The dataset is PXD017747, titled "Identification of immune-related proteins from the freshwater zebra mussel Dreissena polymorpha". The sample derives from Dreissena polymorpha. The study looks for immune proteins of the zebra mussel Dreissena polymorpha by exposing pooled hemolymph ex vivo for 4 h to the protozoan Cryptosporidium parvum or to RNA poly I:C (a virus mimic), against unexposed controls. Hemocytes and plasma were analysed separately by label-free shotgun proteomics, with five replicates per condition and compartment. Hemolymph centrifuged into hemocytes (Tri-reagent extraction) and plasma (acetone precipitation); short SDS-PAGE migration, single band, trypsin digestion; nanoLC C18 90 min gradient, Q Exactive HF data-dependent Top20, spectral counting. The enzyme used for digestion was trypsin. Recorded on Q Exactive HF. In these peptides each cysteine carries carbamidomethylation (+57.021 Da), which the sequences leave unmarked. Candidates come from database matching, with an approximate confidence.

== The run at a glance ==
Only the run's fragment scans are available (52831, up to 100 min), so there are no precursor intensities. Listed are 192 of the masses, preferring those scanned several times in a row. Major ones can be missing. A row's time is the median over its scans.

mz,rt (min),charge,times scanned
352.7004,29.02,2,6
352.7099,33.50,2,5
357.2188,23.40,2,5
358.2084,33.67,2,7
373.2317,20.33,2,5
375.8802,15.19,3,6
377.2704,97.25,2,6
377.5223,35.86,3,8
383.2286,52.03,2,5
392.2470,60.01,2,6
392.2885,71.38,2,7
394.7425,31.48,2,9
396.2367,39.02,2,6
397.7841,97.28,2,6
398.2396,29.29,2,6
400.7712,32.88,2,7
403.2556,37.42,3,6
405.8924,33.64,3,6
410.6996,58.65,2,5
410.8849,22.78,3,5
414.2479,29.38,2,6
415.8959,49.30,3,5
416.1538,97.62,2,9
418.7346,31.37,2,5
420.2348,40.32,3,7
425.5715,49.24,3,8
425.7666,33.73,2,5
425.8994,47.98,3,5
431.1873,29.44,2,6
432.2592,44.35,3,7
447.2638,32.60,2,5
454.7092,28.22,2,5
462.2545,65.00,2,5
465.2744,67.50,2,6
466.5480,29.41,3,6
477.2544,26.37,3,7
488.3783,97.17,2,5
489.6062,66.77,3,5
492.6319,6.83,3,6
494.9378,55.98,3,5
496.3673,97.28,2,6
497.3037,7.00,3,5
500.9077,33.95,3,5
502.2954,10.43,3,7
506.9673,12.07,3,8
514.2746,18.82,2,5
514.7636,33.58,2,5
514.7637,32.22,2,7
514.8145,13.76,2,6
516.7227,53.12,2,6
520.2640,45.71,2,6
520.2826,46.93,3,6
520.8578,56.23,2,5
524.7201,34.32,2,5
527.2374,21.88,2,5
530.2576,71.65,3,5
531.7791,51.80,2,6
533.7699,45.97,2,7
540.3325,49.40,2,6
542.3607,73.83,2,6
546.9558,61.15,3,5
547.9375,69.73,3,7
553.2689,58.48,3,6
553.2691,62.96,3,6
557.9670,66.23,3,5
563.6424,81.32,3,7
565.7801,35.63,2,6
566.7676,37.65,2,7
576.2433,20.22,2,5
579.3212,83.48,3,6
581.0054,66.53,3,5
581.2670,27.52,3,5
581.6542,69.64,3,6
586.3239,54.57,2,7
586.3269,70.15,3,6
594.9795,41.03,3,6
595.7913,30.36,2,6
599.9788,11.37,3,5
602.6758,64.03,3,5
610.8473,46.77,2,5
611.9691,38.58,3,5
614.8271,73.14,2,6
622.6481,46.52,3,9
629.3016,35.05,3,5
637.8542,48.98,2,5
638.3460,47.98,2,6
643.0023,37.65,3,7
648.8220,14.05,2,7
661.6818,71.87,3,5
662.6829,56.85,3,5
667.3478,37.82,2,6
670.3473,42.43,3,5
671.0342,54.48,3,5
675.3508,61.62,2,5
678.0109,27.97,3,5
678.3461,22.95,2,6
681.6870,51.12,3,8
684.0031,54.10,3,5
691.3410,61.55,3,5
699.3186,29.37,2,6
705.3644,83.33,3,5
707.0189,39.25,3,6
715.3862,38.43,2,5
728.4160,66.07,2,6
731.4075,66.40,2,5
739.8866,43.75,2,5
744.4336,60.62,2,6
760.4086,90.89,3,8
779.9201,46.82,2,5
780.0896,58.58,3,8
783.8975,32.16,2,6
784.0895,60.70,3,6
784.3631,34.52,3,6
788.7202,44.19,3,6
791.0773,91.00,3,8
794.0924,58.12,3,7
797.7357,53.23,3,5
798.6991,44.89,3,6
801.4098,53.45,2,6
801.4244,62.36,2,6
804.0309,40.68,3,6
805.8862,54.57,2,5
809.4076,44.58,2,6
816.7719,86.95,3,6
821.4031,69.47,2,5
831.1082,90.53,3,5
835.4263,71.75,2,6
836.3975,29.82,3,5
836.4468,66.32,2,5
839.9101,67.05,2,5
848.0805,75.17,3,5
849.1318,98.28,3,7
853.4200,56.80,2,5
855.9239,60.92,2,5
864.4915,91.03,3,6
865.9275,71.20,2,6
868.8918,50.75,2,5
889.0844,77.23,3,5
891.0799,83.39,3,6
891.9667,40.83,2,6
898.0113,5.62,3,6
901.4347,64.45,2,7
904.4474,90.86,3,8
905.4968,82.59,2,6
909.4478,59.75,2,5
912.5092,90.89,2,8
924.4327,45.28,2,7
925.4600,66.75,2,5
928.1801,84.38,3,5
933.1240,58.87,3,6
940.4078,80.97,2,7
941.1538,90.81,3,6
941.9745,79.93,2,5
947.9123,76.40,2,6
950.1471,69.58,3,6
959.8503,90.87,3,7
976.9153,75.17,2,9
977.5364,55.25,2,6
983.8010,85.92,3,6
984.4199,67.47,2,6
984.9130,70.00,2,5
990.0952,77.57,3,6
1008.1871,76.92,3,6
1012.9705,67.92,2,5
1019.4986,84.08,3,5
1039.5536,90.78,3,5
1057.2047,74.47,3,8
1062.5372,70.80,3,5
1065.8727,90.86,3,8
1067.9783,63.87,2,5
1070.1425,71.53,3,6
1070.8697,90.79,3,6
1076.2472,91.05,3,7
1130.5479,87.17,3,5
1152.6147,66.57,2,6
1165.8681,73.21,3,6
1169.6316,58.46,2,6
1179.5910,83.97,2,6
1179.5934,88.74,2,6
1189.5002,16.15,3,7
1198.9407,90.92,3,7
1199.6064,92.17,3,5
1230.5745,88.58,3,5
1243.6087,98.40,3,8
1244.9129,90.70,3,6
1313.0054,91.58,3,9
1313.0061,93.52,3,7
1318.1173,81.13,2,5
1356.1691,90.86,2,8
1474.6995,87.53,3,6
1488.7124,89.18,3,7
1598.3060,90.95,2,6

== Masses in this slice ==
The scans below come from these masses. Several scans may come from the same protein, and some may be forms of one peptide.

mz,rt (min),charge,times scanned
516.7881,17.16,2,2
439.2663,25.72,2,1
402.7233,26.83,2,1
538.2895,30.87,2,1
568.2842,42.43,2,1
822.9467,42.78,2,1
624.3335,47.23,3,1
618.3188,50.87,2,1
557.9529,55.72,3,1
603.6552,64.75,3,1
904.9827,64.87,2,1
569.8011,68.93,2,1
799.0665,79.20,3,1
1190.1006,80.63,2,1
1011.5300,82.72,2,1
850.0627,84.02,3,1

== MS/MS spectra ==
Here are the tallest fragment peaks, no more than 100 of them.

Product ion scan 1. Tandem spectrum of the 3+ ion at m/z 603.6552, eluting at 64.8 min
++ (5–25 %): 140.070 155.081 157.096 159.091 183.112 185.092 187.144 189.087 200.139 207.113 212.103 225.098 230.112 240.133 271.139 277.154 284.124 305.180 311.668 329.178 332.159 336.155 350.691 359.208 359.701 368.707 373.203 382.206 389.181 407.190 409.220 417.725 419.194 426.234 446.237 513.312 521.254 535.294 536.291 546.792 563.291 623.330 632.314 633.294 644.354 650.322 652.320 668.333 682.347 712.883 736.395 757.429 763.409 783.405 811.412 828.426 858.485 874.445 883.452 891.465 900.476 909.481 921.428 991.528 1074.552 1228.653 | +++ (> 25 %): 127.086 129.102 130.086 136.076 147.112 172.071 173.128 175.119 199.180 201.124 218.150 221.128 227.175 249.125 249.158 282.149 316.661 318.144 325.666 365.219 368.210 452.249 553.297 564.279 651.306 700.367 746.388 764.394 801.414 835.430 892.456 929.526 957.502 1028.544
ID: QTTLHSLAGVTFTSFAK (99%)
From: Uncharacterized protein (DPMN_145833, A0A9D4F4T3)
Ions assigned: 129.10 y1-18 | 130.09 y1-17 | 147.11 y1 | 157.10 internal GV | 183.11 y3^2 | 189.09 internal TS | 200.14 y2-18 | 201.12 y2-17 | 212.10 b2-18 | 218.15 y2 | 221.13 internal TF-28 | 225.10 internal HS | 230.11 b2 | 249.13 internal TF | 277.15 y5^2 | 282.15 b5-18^2 | 318.14 internal FTS-18 | 325.67 b6-18^2 | 336.16 internal FTS | 350.69 y6^2 | 365.22 y3 | 382.21 b7-18^2 | 407.19 internal TSFA | 409.22 internal HSLA | 417.73 b8-18^2 | 426.23 b4-18 | 446.24 b9-18^2 | 452.25 y4 | 535.29 y5-18 | 546.79 b11-17^2 | 553.30 y5 | 563.29 b5-18 | 564.28 b5-17 | 650.32 b6-18 | 651.31 b6-17 | 668.33 b6 | 682.35 y6-18 | 700.37 y6 | 763.41 b7-18 | 764.39 b7-17 | 783.41 y7-18 | 801.41 y7 | 835.43 b8-17 | 883.45 y8-17 | 891.47 b9-18 | 892.46 b9-17 | 900.48 y8 | 909.48 b9 | 957.50 y9 | 991.53 b10-17 | 1028.54 y10 | 1228.65 y12

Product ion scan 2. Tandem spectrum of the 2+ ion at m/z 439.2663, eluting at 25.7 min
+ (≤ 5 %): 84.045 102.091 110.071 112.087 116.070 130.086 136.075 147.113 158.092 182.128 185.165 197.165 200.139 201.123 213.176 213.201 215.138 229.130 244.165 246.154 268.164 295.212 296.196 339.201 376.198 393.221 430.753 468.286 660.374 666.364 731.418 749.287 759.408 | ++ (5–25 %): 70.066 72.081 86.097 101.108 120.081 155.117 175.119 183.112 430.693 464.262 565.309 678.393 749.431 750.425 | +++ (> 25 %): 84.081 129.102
ID: KALTAFAR (99%)
From: CCT-beta (DPMN_052626, A0A9D4CLM0)
Ions assigned: 84.08 immonium K-17 | 86.10 immonium L/I | 101.11 a1 | 112.09 immonium R-17 | 120.08 immonium F | 158.09 y1-17 | 175.12 y1 | 182.13 b2-18 | 183.11 b2-17 | 200.14 b2 | 215.14 internal LT | 229.13 y2-17 | 246.15 y2 | 295.21 b3-18 | 296.20 b3-17 | 376.20 y3-17 | 393.22 y3 | 430.75 precursor-17^2 | 464.26 y4 | 468.29 b5-17 | 565.31 y5 | 678.39 y6 | 731.42 y7-18 | 749.43 y7

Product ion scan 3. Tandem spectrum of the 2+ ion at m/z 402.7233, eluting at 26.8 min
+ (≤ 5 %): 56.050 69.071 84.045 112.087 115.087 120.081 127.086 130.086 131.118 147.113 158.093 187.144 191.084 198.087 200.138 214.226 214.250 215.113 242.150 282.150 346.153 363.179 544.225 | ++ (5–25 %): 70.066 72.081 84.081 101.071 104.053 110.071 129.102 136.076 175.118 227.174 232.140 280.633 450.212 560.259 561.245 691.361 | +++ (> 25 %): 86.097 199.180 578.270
ID: ILQSMGR (99%)
From: CCT-beta (DPMN_052626, A0A9D4CLM0)
Ions assigned: 84.05 immonium Q-17 | 86.10 immonium L/I | 101.07 immonium Q | 104.05 immonium M | 112.09 immonium R-17 | 158.09 y1-17 | 175.12 y1 | 199.18 a2 | 215.11 y2-17 | 227.17 b2 | 232.14 y2 | 242.15 internal LQ | 280.63 y5-18^2 | 346.15 y3-17 | 363.18 y3 | 450.21 y4 | 560.26 y5-18 | 561.25 y5-17 | 578.27 y5 | 691.36 y6

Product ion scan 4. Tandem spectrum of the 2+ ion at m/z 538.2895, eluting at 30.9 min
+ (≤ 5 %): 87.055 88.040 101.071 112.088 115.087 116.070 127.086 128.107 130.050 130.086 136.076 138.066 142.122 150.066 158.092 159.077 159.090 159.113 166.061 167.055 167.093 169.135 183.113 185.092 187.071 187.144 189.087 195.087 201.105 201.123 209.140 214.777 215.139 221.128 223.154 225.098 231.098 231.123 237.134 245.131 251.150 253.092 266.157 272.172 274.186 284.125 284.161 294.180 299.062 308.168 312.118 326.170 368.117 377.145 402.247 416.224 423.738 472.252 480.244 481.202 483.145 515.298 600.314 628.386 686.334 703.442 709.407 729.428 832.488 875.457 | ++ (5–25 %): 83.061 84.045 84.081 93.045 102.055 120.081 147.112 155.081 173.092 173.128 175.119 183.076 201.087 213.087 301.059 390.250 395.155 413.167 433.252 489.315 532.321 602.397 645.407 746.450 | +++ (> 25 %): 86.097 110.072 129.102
ID: EAETLVSK(carb)R (90%)
From: CCT-beta (DPMN_052626, A0A9D4CLM0)
Ions assigned: 84.05 immonium E-18 | 86.10 immonium L/I | 102.06 a1 | 112.09 immonium R-17 | 158.09 y1-17 | 173.09 a2 | 175.12 y1 | 183.08 b2-18 | 201.09 b2 | 312.12 b3-18 | 413.17 b4-18 | 416.22 y3-17 | 433.25 y3 | 515.30 y4-17 | 532.32 y4 | 645.41 y5 | 729.43 y6-17 | 746.45 y6

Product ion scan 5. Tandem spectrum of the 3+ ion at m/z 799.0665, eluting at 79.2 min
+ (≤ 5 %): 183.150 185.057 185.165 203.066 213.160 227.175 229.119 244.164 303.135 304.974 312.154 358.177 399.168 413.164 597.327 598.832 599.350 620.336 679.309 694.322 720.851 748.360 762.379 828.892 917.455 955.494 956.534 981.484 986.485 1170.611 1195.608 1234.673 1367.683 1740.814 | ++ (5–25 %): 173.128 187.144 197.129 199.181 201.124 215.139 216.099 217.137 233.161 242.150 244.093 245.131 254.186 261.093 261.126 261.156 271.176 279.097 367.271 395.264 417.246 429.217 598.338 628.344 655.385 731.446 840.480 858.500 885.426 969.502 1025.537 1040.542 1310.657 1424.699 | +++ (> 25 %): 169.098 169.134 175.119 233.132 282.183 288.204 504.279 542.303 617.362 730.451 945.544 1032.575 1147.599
ID: M(ox)IPAIISDNGGYDSSQLISELR (99%)
From: CCT-beta (DPMN_052626, A0A9D4CLM0)
Ions assigned: 169.10 internal PA | 173.13 internal IS-28 | 175.12 y1 | 185.06 internal SD-18 | 197.13 b2-64 | 199.18 internal II-28 | 201.12 internal IS | 203.07 internal SD | 216.10 internal SQ | 227.18 internal II | 233.13 a2 | 242.15 internal QL | 261.13 b2 | 271.18 y2-17 | 279.10 internal YD | 282.18 internal IPA | 288.20 y2 | 358.18 b3 | 395.26 internal IPAI | 417.25 y3 | 429.22 b4 | 504.28 y4 | 542.30 b5 | 597.33 internal PAIISD | 599.35 y5-18 | 617.36 y5 | 655.39 b6 | 730.45 y6 | 858.50 y7 | 945.54 y8 | 1032.58 y9 | 1147.60 y10 | 1310.66 y11 | 1367.68 y12 | 1424.70 y13 | 1740.81 y16

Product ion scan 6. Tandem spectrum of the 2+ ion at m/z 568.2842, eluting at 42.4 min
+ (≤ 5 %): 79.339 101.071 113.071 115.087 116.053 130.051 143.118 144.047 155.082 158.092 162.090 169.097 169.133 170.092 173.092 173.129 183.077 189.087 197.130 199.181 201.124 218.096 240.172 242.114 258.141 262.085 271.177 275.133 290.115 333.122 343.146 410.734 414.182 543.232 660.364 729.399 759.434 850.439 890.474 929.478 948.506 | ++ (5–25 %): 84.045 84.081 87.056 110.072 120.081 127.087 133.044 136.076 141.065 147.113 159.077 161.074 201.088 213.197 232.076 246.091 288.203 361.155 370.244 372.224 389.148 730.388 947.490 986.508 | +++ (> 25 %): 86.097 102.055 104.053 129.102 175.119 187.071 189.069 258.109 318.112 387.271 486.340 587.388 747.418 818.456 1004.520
ID: MGEACTVVLR (99%)
From: CCT-beta (DPMN_052626, A0A9D4CLM0)
Ions assigned: 84.05 immonium E-18 | 86.10 immonium L/I | 102.06 immonium E | 104.05 immonium M | 133.04 immonium C(cam) | 158.09 y1-17 | 159.08 internal GE-28 | 161.07 a2 | 173.09 internal EA-28 | 173.13 internal TV-28 | 175.12 y1 | 183.08 internal EA-18 | 187.07 internal GE | 189.07 b2 | 201.09 internal EA | 201.12 internal TV | 232.08 internal AC | 258.11 internal GEA | 262.09 internal CT | 271.18 y2-17 | 288.20 y2 | 290.12 a3 | 318.11 b3 | 333.12 internal ACT | 361.16 a4 | 370.24 y3-17 | 387.27 y3 | 389.15 b4 | 486.34 y4 | 587.39 y5 | 730.39 y6-17 | 747.42 y6 | 818.46 y7 | 947.49 y8 | 986.51 y9-18 | 1004.52 y9

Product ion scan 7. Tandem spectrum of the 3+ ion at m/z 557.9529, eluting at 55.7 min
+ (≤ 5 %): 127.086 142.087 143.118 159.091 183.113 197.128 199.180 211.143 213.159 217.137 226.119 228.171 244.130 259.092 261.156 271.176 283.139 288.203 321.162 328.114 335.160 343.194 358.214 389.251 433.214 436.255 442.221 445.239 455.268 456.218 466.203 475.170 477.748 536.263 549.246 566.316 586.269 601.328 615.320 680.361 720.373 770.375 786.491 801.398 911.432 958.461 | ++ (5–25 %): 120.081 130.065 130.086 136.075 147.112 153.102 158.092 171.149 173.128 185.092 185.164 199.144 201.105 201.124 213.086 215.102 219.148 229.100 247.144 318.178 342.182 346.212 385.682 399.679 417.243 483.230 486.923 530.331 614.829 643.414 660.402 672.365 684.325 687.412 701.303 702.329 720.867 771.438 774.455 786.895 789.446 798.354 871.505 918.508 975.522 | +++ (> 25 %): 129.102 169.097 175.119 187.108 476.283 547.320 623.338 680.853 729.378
ID: VDPDNRWELASTLR (99%)
From: Signal peptidase complex subunit 2 (DPMN_033680, A0A9D4M7G4)
Ions assigned: 158.09 y1-17 | 159.09 immonium W | 175.12 y1 | 185.09 internal DP-28 | 187.11 a2 | 213.09 internal DP | 215.10 b2 | 271.18 y2-17 | 288.20 y2 | 328.11 internal DPD | 389.25 y3 | 476.28 y4 | 483.23 internal PDNR | 547.32 y5 | 566.32 y9^2 | 586.27 internal NRWE | 614.83 y10-17^2 | 623.34 y10^2 | 660.40 y6 | 680.85 y11^2 | 720.37 y12-18^2 | 720.87 y12-17^2 | 729.38 y12^2 | 771.44 y7-18 | 786.90 y13^2 | 789.45 y7 | 798.35 internal PDNRWE | 975.52 y8
Probably co-isolated: VKDTEEVPMILVGNK (3+, m/z 557.97): 147.11 y1 | 228.17 b2 | 261.16 y2 | 318.18 y3 | 417.24 y4 | 530.33 y5 | 643.41 y6 | 702.33 b6 | 774.46 y7 | 801.40 b7 | 871.51 y8

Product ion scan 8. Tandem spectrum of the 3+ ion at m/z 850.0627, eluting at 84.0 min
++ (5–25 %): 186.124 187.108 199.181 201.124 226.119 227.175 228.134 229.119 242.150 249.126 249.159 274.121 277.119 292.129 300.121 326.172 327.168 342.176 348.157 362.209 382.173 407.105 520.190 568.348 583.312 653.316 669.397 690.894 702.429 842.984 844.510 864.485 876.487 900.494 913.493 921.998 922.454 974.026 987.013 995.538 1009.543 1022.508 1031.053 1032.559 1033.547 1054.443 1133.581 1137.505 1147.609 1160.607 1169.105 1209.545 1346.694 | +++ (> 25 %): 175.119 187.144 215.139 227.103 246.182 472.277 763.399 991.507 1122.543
ID: SVASFFDENGVLCMDLYQPEVK (90%)
From: Signal peptidase complex subunit 2 (DPMN_033680, A0A9D4M7G4)
Ions assigned: 187.11 b2 | 246.18 y2 | 326.17 internal PEV | 327.17 b4-18 | 407.11 internal CMD | 472.28 y4 | 520.19 internal LCMD | 583.31 y5-17 | 763.40 y6 | 876.49 y7 | 991.51 y8 | 1054.44 b10 | 1122.54 y9 | 1137.51 y19-17^2

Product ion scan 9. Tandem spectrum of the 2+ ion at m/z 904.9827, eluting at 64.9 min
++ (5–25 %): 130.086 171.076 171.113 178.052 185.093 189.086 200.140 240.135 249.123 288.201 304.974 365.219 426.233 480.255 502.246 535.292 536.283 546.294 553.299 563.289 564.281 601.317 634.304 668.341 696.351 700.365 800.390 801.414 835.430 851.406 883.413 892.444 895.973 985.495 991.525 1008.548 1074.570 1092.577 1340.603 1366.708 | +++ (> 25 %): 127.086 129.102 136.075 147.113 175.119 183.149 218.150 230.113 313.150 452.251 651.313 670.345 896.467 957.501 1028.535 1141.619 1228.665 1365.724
The same neutral mass as scan 1, at another charge and at about the same time. Recurring here: that scan's y3, y4, y5, y6, y7, y9, y10 and y12.
ID: QTTLHSLAGVTFTSFAK (99%)
From: Uncharacterized protein (DPMN_145833, A0A9D4F4T3)
Ions assigned: 129.10 y1-18 | 130.09 y1-17 | 147.11 y1 | 171.08 internal TS-18 | 189.09 internal TS | 200.14 y2-18 | 218.15 y2 | 230.11 b2 | 249.12 internal TF | 313.15 b3-18 | 365.22 y3 | 426.23 b4-18 | 452.25 y4 | 535.29 y5-18 | 546.29 b11-18^2 | 553.30 y5 | 563.29 b5-18 | 564.28 b5-17 | 651.31 b6-17 | 668.34 b6 | 670.35 b13-18^2 | 700.37 y6 | 801.41 y7 | 835.43 b8-17 | 892.44 b9-17 | 895.97 precursor-18^2 | 896.47 precursor-17^2 | 957.50 y9 | 991.53 b10-17 | 1008.55 b10 | 1028.54 y10 | 1092.58 b11-17 | 1141.62 y11 | 1228.67 y12 | 1365.72 y13

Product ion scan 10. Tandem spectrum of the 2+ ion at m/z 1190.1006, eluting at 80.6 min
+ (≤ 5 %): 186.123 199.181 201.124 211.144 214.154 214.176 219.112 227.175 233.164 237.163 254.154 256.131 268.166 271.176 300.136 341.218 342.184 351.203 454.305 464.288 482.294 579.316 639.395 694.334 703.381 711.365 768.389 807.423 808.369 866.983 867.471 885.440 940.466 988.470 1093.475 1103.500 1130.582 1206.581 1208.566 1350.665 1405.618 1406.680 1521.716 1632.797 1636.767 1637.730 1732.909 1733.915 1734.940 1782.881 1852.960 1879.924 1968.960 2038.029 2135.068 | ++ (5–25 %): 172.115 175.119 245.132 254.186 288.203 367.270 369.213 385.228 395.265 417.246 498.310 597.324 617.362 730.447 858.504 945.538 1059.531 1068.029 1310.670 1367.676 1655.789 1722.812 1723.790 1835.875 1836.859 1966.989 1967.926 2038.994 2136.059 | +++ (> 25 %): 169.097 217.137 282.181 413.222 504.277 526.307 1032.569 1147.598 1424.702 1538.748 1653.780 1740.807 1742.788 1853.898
Compared with scan 5, this peptide measures about 15.99 Da lighter. The peaks in common include scan 5's y7, y8, y9, y10, y11, y12, y13 and y16. Shifted by that mass: scan 5's b2 to 245.13, b3 to 342.18, b4 to 413.22, b5 to 526.31, b6 to 639.40.
ID: MIPAIISDNGGYDSSQLISELR (99%)
From: CCT-beta (DPMN_052626, A0A9D4CLM0)
Ions assigned: 169.10 internal PA | 175.12 y1 | 199.18 internal II-28 | 201.12 internal IS | 211.14 internal IP | 217.14 a2 | 227.18 internal II | 245.13 b2 | 271.18 y2-17 | 282.18 internal IPA | 288.20 y2 | 342.18 b3 | 385.23 a4 | 395.27 internal IPAI | 413.22 b4 | 417.25 y3 | 482.29 internal PAIIS | 498.31 a5 | 504.28 y4 | 526.31 b5 | 597.32 internal PAIISD | 617.36 y5 | 639.40 b6 | 730.45 y6 | 858.50 y7 | 945.54 y8 | 1032.57 y9 | 1059.53 y20-17^2 | 1068.03 y20^2 | 1130.58 y10-17 | 1147.60 y10 | 1310.67 y11 | 1350.67 y12-17 | 1367.68 y12 | 1406.68 y13-18 | 1424.70 y13 | 1538.75 y14 | 1653.78 y15 | 1722.81 y16-18 | 1723.79 y16-17 | 1740.81 y16 | 1835.88 y17-18 | 1836.86 y17-17 | 1853.90 y17 | 1966.99 y18 | 2038.03 y19 | 2135.07 y20 | 2136.06 y20 M+1

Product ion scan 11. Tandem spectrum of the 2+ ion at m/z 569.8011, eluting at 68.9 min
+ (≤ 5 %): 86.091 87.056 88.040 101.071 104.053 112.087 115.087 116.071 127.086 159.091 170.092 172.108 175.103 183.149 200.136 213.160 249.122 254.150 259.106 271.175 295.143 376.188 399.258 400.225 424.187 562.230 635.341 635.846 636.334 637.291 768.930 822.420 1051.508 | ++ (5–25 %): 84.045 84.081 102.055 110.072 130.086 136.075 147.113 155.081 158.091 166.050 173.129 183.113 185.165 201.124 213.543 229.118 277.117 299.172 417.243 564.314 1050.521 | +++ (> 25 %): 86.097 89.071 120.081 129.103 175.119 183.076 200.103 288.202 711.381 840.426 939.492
ID: AQVEFFELR (99%)
From: Gelsolin-like domain-containing protein (DPMN_047657, A0A9D4D986)
Ions assigned: 84.05 immonium E-18 | 86.10 immonium L/I | 101.07 immonium Q | 102.06 immonium E | 112.09 immonium R-17 | 120.08 immonium F | 158.09 y1-17 | 172.11 a2 | 175.12 y1 | 183.08 b2-17 | 200.10 b2 | 201.12 internal VE-28 | 229.12 internal VE | 249.12 internal EF-28 | 259.11 internal EF-18 | 271.18 a3 | 277.12 internal EF | 288.20 y2 | 295.14 internal FF | 299.17 b3 | 376.19 internal VEF | 417.24 y3 | 424.19 internal EFF | 564.31 y4 | 711.38 y5 | 822.42 y6-18 | 840.43 y6 | 939.49 y7 | 1050.52 y8-17

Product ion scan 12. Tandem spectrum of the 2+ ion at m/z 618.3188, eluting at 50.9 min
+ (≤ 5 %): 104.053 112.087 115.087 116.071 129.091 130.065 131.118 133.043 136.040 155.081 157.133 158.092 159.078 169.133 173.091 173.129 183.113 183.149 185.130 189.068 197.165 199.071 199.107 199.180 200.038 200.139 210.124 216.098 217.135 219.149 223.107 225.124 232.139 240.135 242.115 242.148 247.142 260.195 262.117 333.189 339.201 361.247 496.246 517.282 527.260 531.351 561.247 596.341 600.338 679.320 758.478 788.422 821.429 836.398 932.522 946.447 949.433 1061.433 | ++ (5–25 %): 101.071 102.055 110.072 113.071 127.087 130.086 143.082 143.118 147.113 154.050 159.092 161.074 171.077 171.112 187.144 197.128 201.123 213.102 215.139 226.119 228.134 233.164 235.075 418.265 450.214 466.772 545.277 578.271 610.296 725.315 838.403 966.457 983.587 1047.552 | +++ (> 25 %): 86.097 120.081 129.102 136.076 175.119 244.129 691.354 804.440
Relative to scan 3, this peptide measures about 431.19 Da heavier. Recurring here: that scan's y1, y2, y4, y5 and y6.
ID: GMDKILQSMGR (90%)
From: CCT-beta (DPMN_052626, A0A9D4CLM0)
Ions assigned: 86.10 immonium L/I | 101.07 immonium Q | 104.05 immonium M | 112.09 immonium R-17 | 158.09 y1-17 | 161.07 a2 | 175.12 y1 | 189.07 b2 | 232.14 y2 | 450.21 y4 | 466.77 y8^2 | 517.28 a5 | 527.26 b5-18 | 545.28 b5 | 561.25 y5-17 | 578.27 y5 | 691.35 y6 | 804.44 y7 | 932.52 y8 | 1047.55 y9

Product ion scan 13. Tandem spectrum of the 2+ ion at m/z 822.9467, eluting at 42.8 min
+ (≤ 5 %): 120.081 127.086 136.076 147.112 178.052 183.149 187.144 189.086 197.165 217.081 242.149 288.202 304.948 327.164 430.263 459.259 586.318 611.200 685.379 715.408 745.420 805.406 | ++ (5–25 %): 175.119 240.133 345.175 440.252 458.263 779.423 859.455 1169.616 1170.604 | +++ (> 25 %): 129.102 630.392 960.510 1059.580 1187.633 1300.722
ID: SEKIQVTNDGATILR (99%)
From: CCT-beta (DPMN_052626, A0A9D4CLM0)
Ions assigned: 175.12 y1 | 189.09 a2 | 217.08 b2 | 242.15 internal IQ | 288.20 y2 | 327.16 b3-18 | 345.18 b3 | 430.26 a4 | 440.25 b4-18 | 458.26 b4 | 586.32 b5 | 630.39 y6 | 685.38 b6 | 745.42 y7 | 779.42 y14^2 | 859.46 y8 | 960.51 y9 | 1059.58 y10 | 1169.62 y11-18 | 1170.60 y11-17 | 1187.63 y11 | 1300.72 y12

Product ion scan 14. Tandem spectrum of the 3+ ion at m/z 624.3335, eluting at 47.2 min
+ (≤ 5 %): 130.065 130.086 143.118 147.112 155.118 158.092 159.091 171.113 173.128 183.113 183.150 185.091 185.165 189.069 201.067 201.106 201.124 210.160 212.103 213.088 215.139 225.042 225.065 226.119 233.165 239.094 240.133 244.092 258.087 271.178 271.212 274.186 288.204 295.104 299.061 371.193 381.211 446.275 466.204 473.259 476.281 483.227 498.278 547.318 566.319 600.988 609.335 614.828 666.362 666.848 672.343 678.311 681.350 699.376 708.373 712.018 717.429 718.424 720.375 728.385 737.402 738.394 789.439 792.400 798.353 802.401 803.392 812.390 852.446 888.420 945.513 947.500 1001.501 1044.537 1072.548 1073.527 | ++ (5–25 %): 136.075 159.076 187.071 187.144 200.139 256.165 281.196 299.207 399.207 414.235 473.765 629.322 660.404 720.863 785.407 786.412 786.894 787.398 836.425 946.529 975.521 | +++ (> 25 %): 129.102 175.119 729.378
Against scan 7, the neutral mass is about 199.14 Da heavier. Shared peaks include scan 7's y4, y5, y6, y7, y8, y9^2, y12^2 and y13^2. Shifted by that mass: that scan's b2 to 414.24 (b4 here).
ID: AKVDPDNRWELASTLR (99%)
From: Signal peptidase complex subunit 2 (DPMN_033680, A0A9D4M7G4)
Ions assigned: 158.09 y1-17 | 159.08 internal AS | 159.09 immonium W | 175.12 y1 | 183.11 b2-17 | 185.09 internal DP-28 | 187.14 internal TL-28 | 200.14 b2 | 213.09 internal DP | 215.14 internal TL | 271.18 y2-17 | 271.21 a3 | 281.20 b3-18 | 288.20 y2 | 299.21 b3 | 414.24 b4 | 476.28 y4 | 483.23 internal PDNR | 547.32 y5 | 566.32 y9^2 | 614.83 y10-17^2 | 660.40 y6 | 672.34 y11-17^2 | 720.38 y12-18^2 | 720.86 y12-17^2 | 729.38 y12^2 | 786.89 y13^2 | 787.40 y13^2 M+1 | 789.44 y7 | 792.40 b14^2 | 798.35 internal PDNRWE | 836.43 y14^2 | 975.52 y8

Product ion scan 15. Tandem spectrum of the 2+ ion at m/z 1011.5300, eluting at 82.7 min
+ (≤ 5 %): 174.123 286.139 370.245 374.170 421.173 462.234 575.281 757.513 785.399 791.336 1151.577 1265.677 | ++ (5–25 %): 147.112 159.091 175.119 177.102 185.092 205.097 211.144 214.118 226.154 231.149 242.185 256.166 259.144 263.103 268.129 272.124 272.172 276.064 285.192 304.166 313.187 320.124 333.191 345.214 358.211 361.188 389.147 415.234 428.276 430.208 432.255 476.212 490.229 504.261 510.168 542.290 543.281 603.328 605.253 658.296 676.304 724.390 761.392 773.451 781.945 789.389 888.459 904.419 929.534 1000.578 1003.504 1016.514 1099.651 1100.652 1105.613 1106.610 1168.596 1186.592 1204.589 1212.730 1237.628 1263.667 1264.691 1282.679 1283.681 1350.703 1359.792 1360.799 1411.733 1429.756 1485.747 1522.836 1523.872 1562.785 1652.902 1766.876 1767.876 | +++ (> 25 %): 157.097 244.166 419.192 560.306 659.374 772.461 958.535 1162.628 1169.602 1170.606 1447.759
ID: GVVGFDPSTGFWLVQSTPK (90%)
From: Uncharacterized protein (DPMN_145833, A0A9D4F4T3)
Ions assigned: 147.11 y1 | 157.10 b2 | 159.09 immonium W | 226.15 y2-18 | 244.17 y2 | 256.17 b3 | 268.13 internal PST-18 | 285.19 a4 | 286.14 internal PST | 304.17 internal VGF | 313.19 b4 | 320.12 internal GFD | 345.21 y3 | 419.19 internal VGFD | 490.23 internal PSTGF | 504.26 internal GFWL | 542.29 y5-18 | 543.28 y5-17 | 560.31 y5 | 575.28 b6 | 659.37 y6 | 676.30 internal PSTGFW | 724.39 y13^2 | 772.46 y7 | 958.54 y8 | 1105.61 y9 | 1106.61 y9 M+1 | 1162.63 y10 | 1263.67 y11 | 1350.70 y12 | 1429.76 y13-18 | 1447.76 y13 | 1562.79 y14 | 1766.88 y16 | 1767.88 y16 M+1

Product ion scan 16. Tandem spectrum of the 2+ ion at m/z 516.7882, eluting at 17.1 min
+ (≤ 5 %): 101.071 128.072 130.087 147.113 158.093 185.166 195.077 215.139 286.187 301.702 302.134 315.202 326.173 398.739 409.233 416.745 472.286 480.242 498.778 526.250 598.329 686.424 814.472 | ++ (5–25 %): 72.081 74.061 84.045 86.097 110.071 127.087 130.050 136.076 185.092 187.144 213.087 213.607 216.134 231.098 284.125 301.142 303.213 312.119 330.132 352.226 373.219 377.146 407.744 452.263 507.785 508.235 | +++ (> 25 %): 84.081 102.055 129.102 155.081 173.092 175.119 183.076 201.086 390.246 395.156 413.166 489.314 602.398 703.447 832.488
Against scan 4, this peptide measures about 43.00 Da lighter. Recurring here: scan 4's b2 and y1. Shifted by that mass: scan 4's y3 to 390.25, y4 to 489.31, y5 to 602.40, y6 to 703.45.
ID: EAETLVSKR (99%)
From: CCT-beta (DPMN_052626, A0A9D4CLM0)
Ions assigned: 72.08 immonium V | 74.06 immonium T | 84.05 immonium E-18 | 84.08 immonium K-17 | 86.10 immonium L/I | 102.06 a1 | 158.09 y1-17 | 173.09 a2 | 175.12 y1 | 183.08 b2-18 | 187.14 internal TL-28 | 201.09 b2 | 213.09 internal ET-18 | 215.14 internal TL | 216.13 internal SK | 231.10 internal ET | 286.19 y2-17 | 301.70 y5^2 | 302.13 a3 | 303.21 y2 | 312.12 b3-18 | 315.20 internal VSK | 330.13 b3 | 352.23 y6^2 | 373.22 y3-17 | 390.25 y3 | 407.74 y7-18^2 | 413.17 b4-18 | 416.75 y7^2 | 452.26 y8^2 | 472.29 y4-17 | 489.31 y4 | 507.79 precursor-18^2 | 526.25 b5-18 | 602.40 y5 | 686.42 y6-17 | 703.45 y6 | 814.47 y7-18 | 832.49 y7

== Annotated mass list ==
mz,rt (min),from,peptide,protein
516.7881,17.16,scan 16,EAETLVSKR,CCT-beta (A0A9D4CLM0)
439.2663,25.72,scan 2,KALTAFAR,CCT-beta (A0A9D4CLM0)
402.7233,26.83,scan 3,ILQSMGR,CCT-beta (A0A9D4CLM0)
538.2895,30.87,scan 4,EAETLVSK(carb)R,CCT-beta (A0A9D4CLM0)
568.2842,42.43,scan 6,MGEACTVVLR,CCT-beta (A0A9D4CLM0)
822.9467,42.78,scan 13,SEKIQVTNDGATILR,CCT-beta (A0A9D4CLM0)
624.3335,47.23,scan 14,AKVDPDNRWELASTLR,Signal peptidase complex subunit 2 (A0A9D4M7G4)
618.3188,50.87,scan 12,GMDKILQSMGR,CCT-beta (A0A9D4CLM0)
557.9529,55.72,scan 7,VDPDNRWELASTLR,Signal peptidase complex subunit 2 (A0A9D4M7G4)
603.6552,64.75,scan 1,QTTLHSLAGVTFTSFAK,Uncharacterized protein (A0A9D4F4T3)
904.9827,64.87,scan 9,QTTLHSLAGVTFTSFAK,Uncharacterized protein (A0A9D4F4T3)
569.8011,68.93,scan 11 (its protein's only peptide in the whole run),AQVEFFELR,Gelsolin-like domain-containing protein (A0A9D4D986) (rests on one peptide)
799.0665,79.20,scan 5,M(ox)IPAIISDNGGYDSSQLISELR,CCT-beta (A0A9D4CLM0)
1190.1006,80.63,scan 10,MIPAIISDNGGYDSSQLISELR,CCT-beta (A0A9D4CLM0)
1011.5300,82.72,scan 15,GVVGFDPSTGFWLVQSTPK,Uncharacterized protein (A0A9D4F4T3)
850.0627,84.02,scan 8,SVASFFDENGVLCMDLYQPEVK,Signal peptidase complex subunit 2 (A0A9D4M7G4)

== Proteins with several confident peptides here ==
- Scans 1, 9 and 15: 2 peptides of Uncharacterized protein (DPMN_145833, A0A9D4F4T3). These scans cover residues 65-83 and 163-179 of its 313 residues.
- Scans 2, 3, 4, 5, 6, 10, 12, 13 and 16: 7 peptides of CCT-beta (DPMN_052626, A0A9D4CLM0). These scans cover residues 45-70, 110-118, 137-144, 292-301 and 370-391 of its 460 residues.
- Scans 7, 8 and 14: 3 peptides of Signal peptidase complex subunit 2 (DPMN_033680, A0A9D4M7G4). These scans cover residues 122-137 and 165-186 of its 198 residues.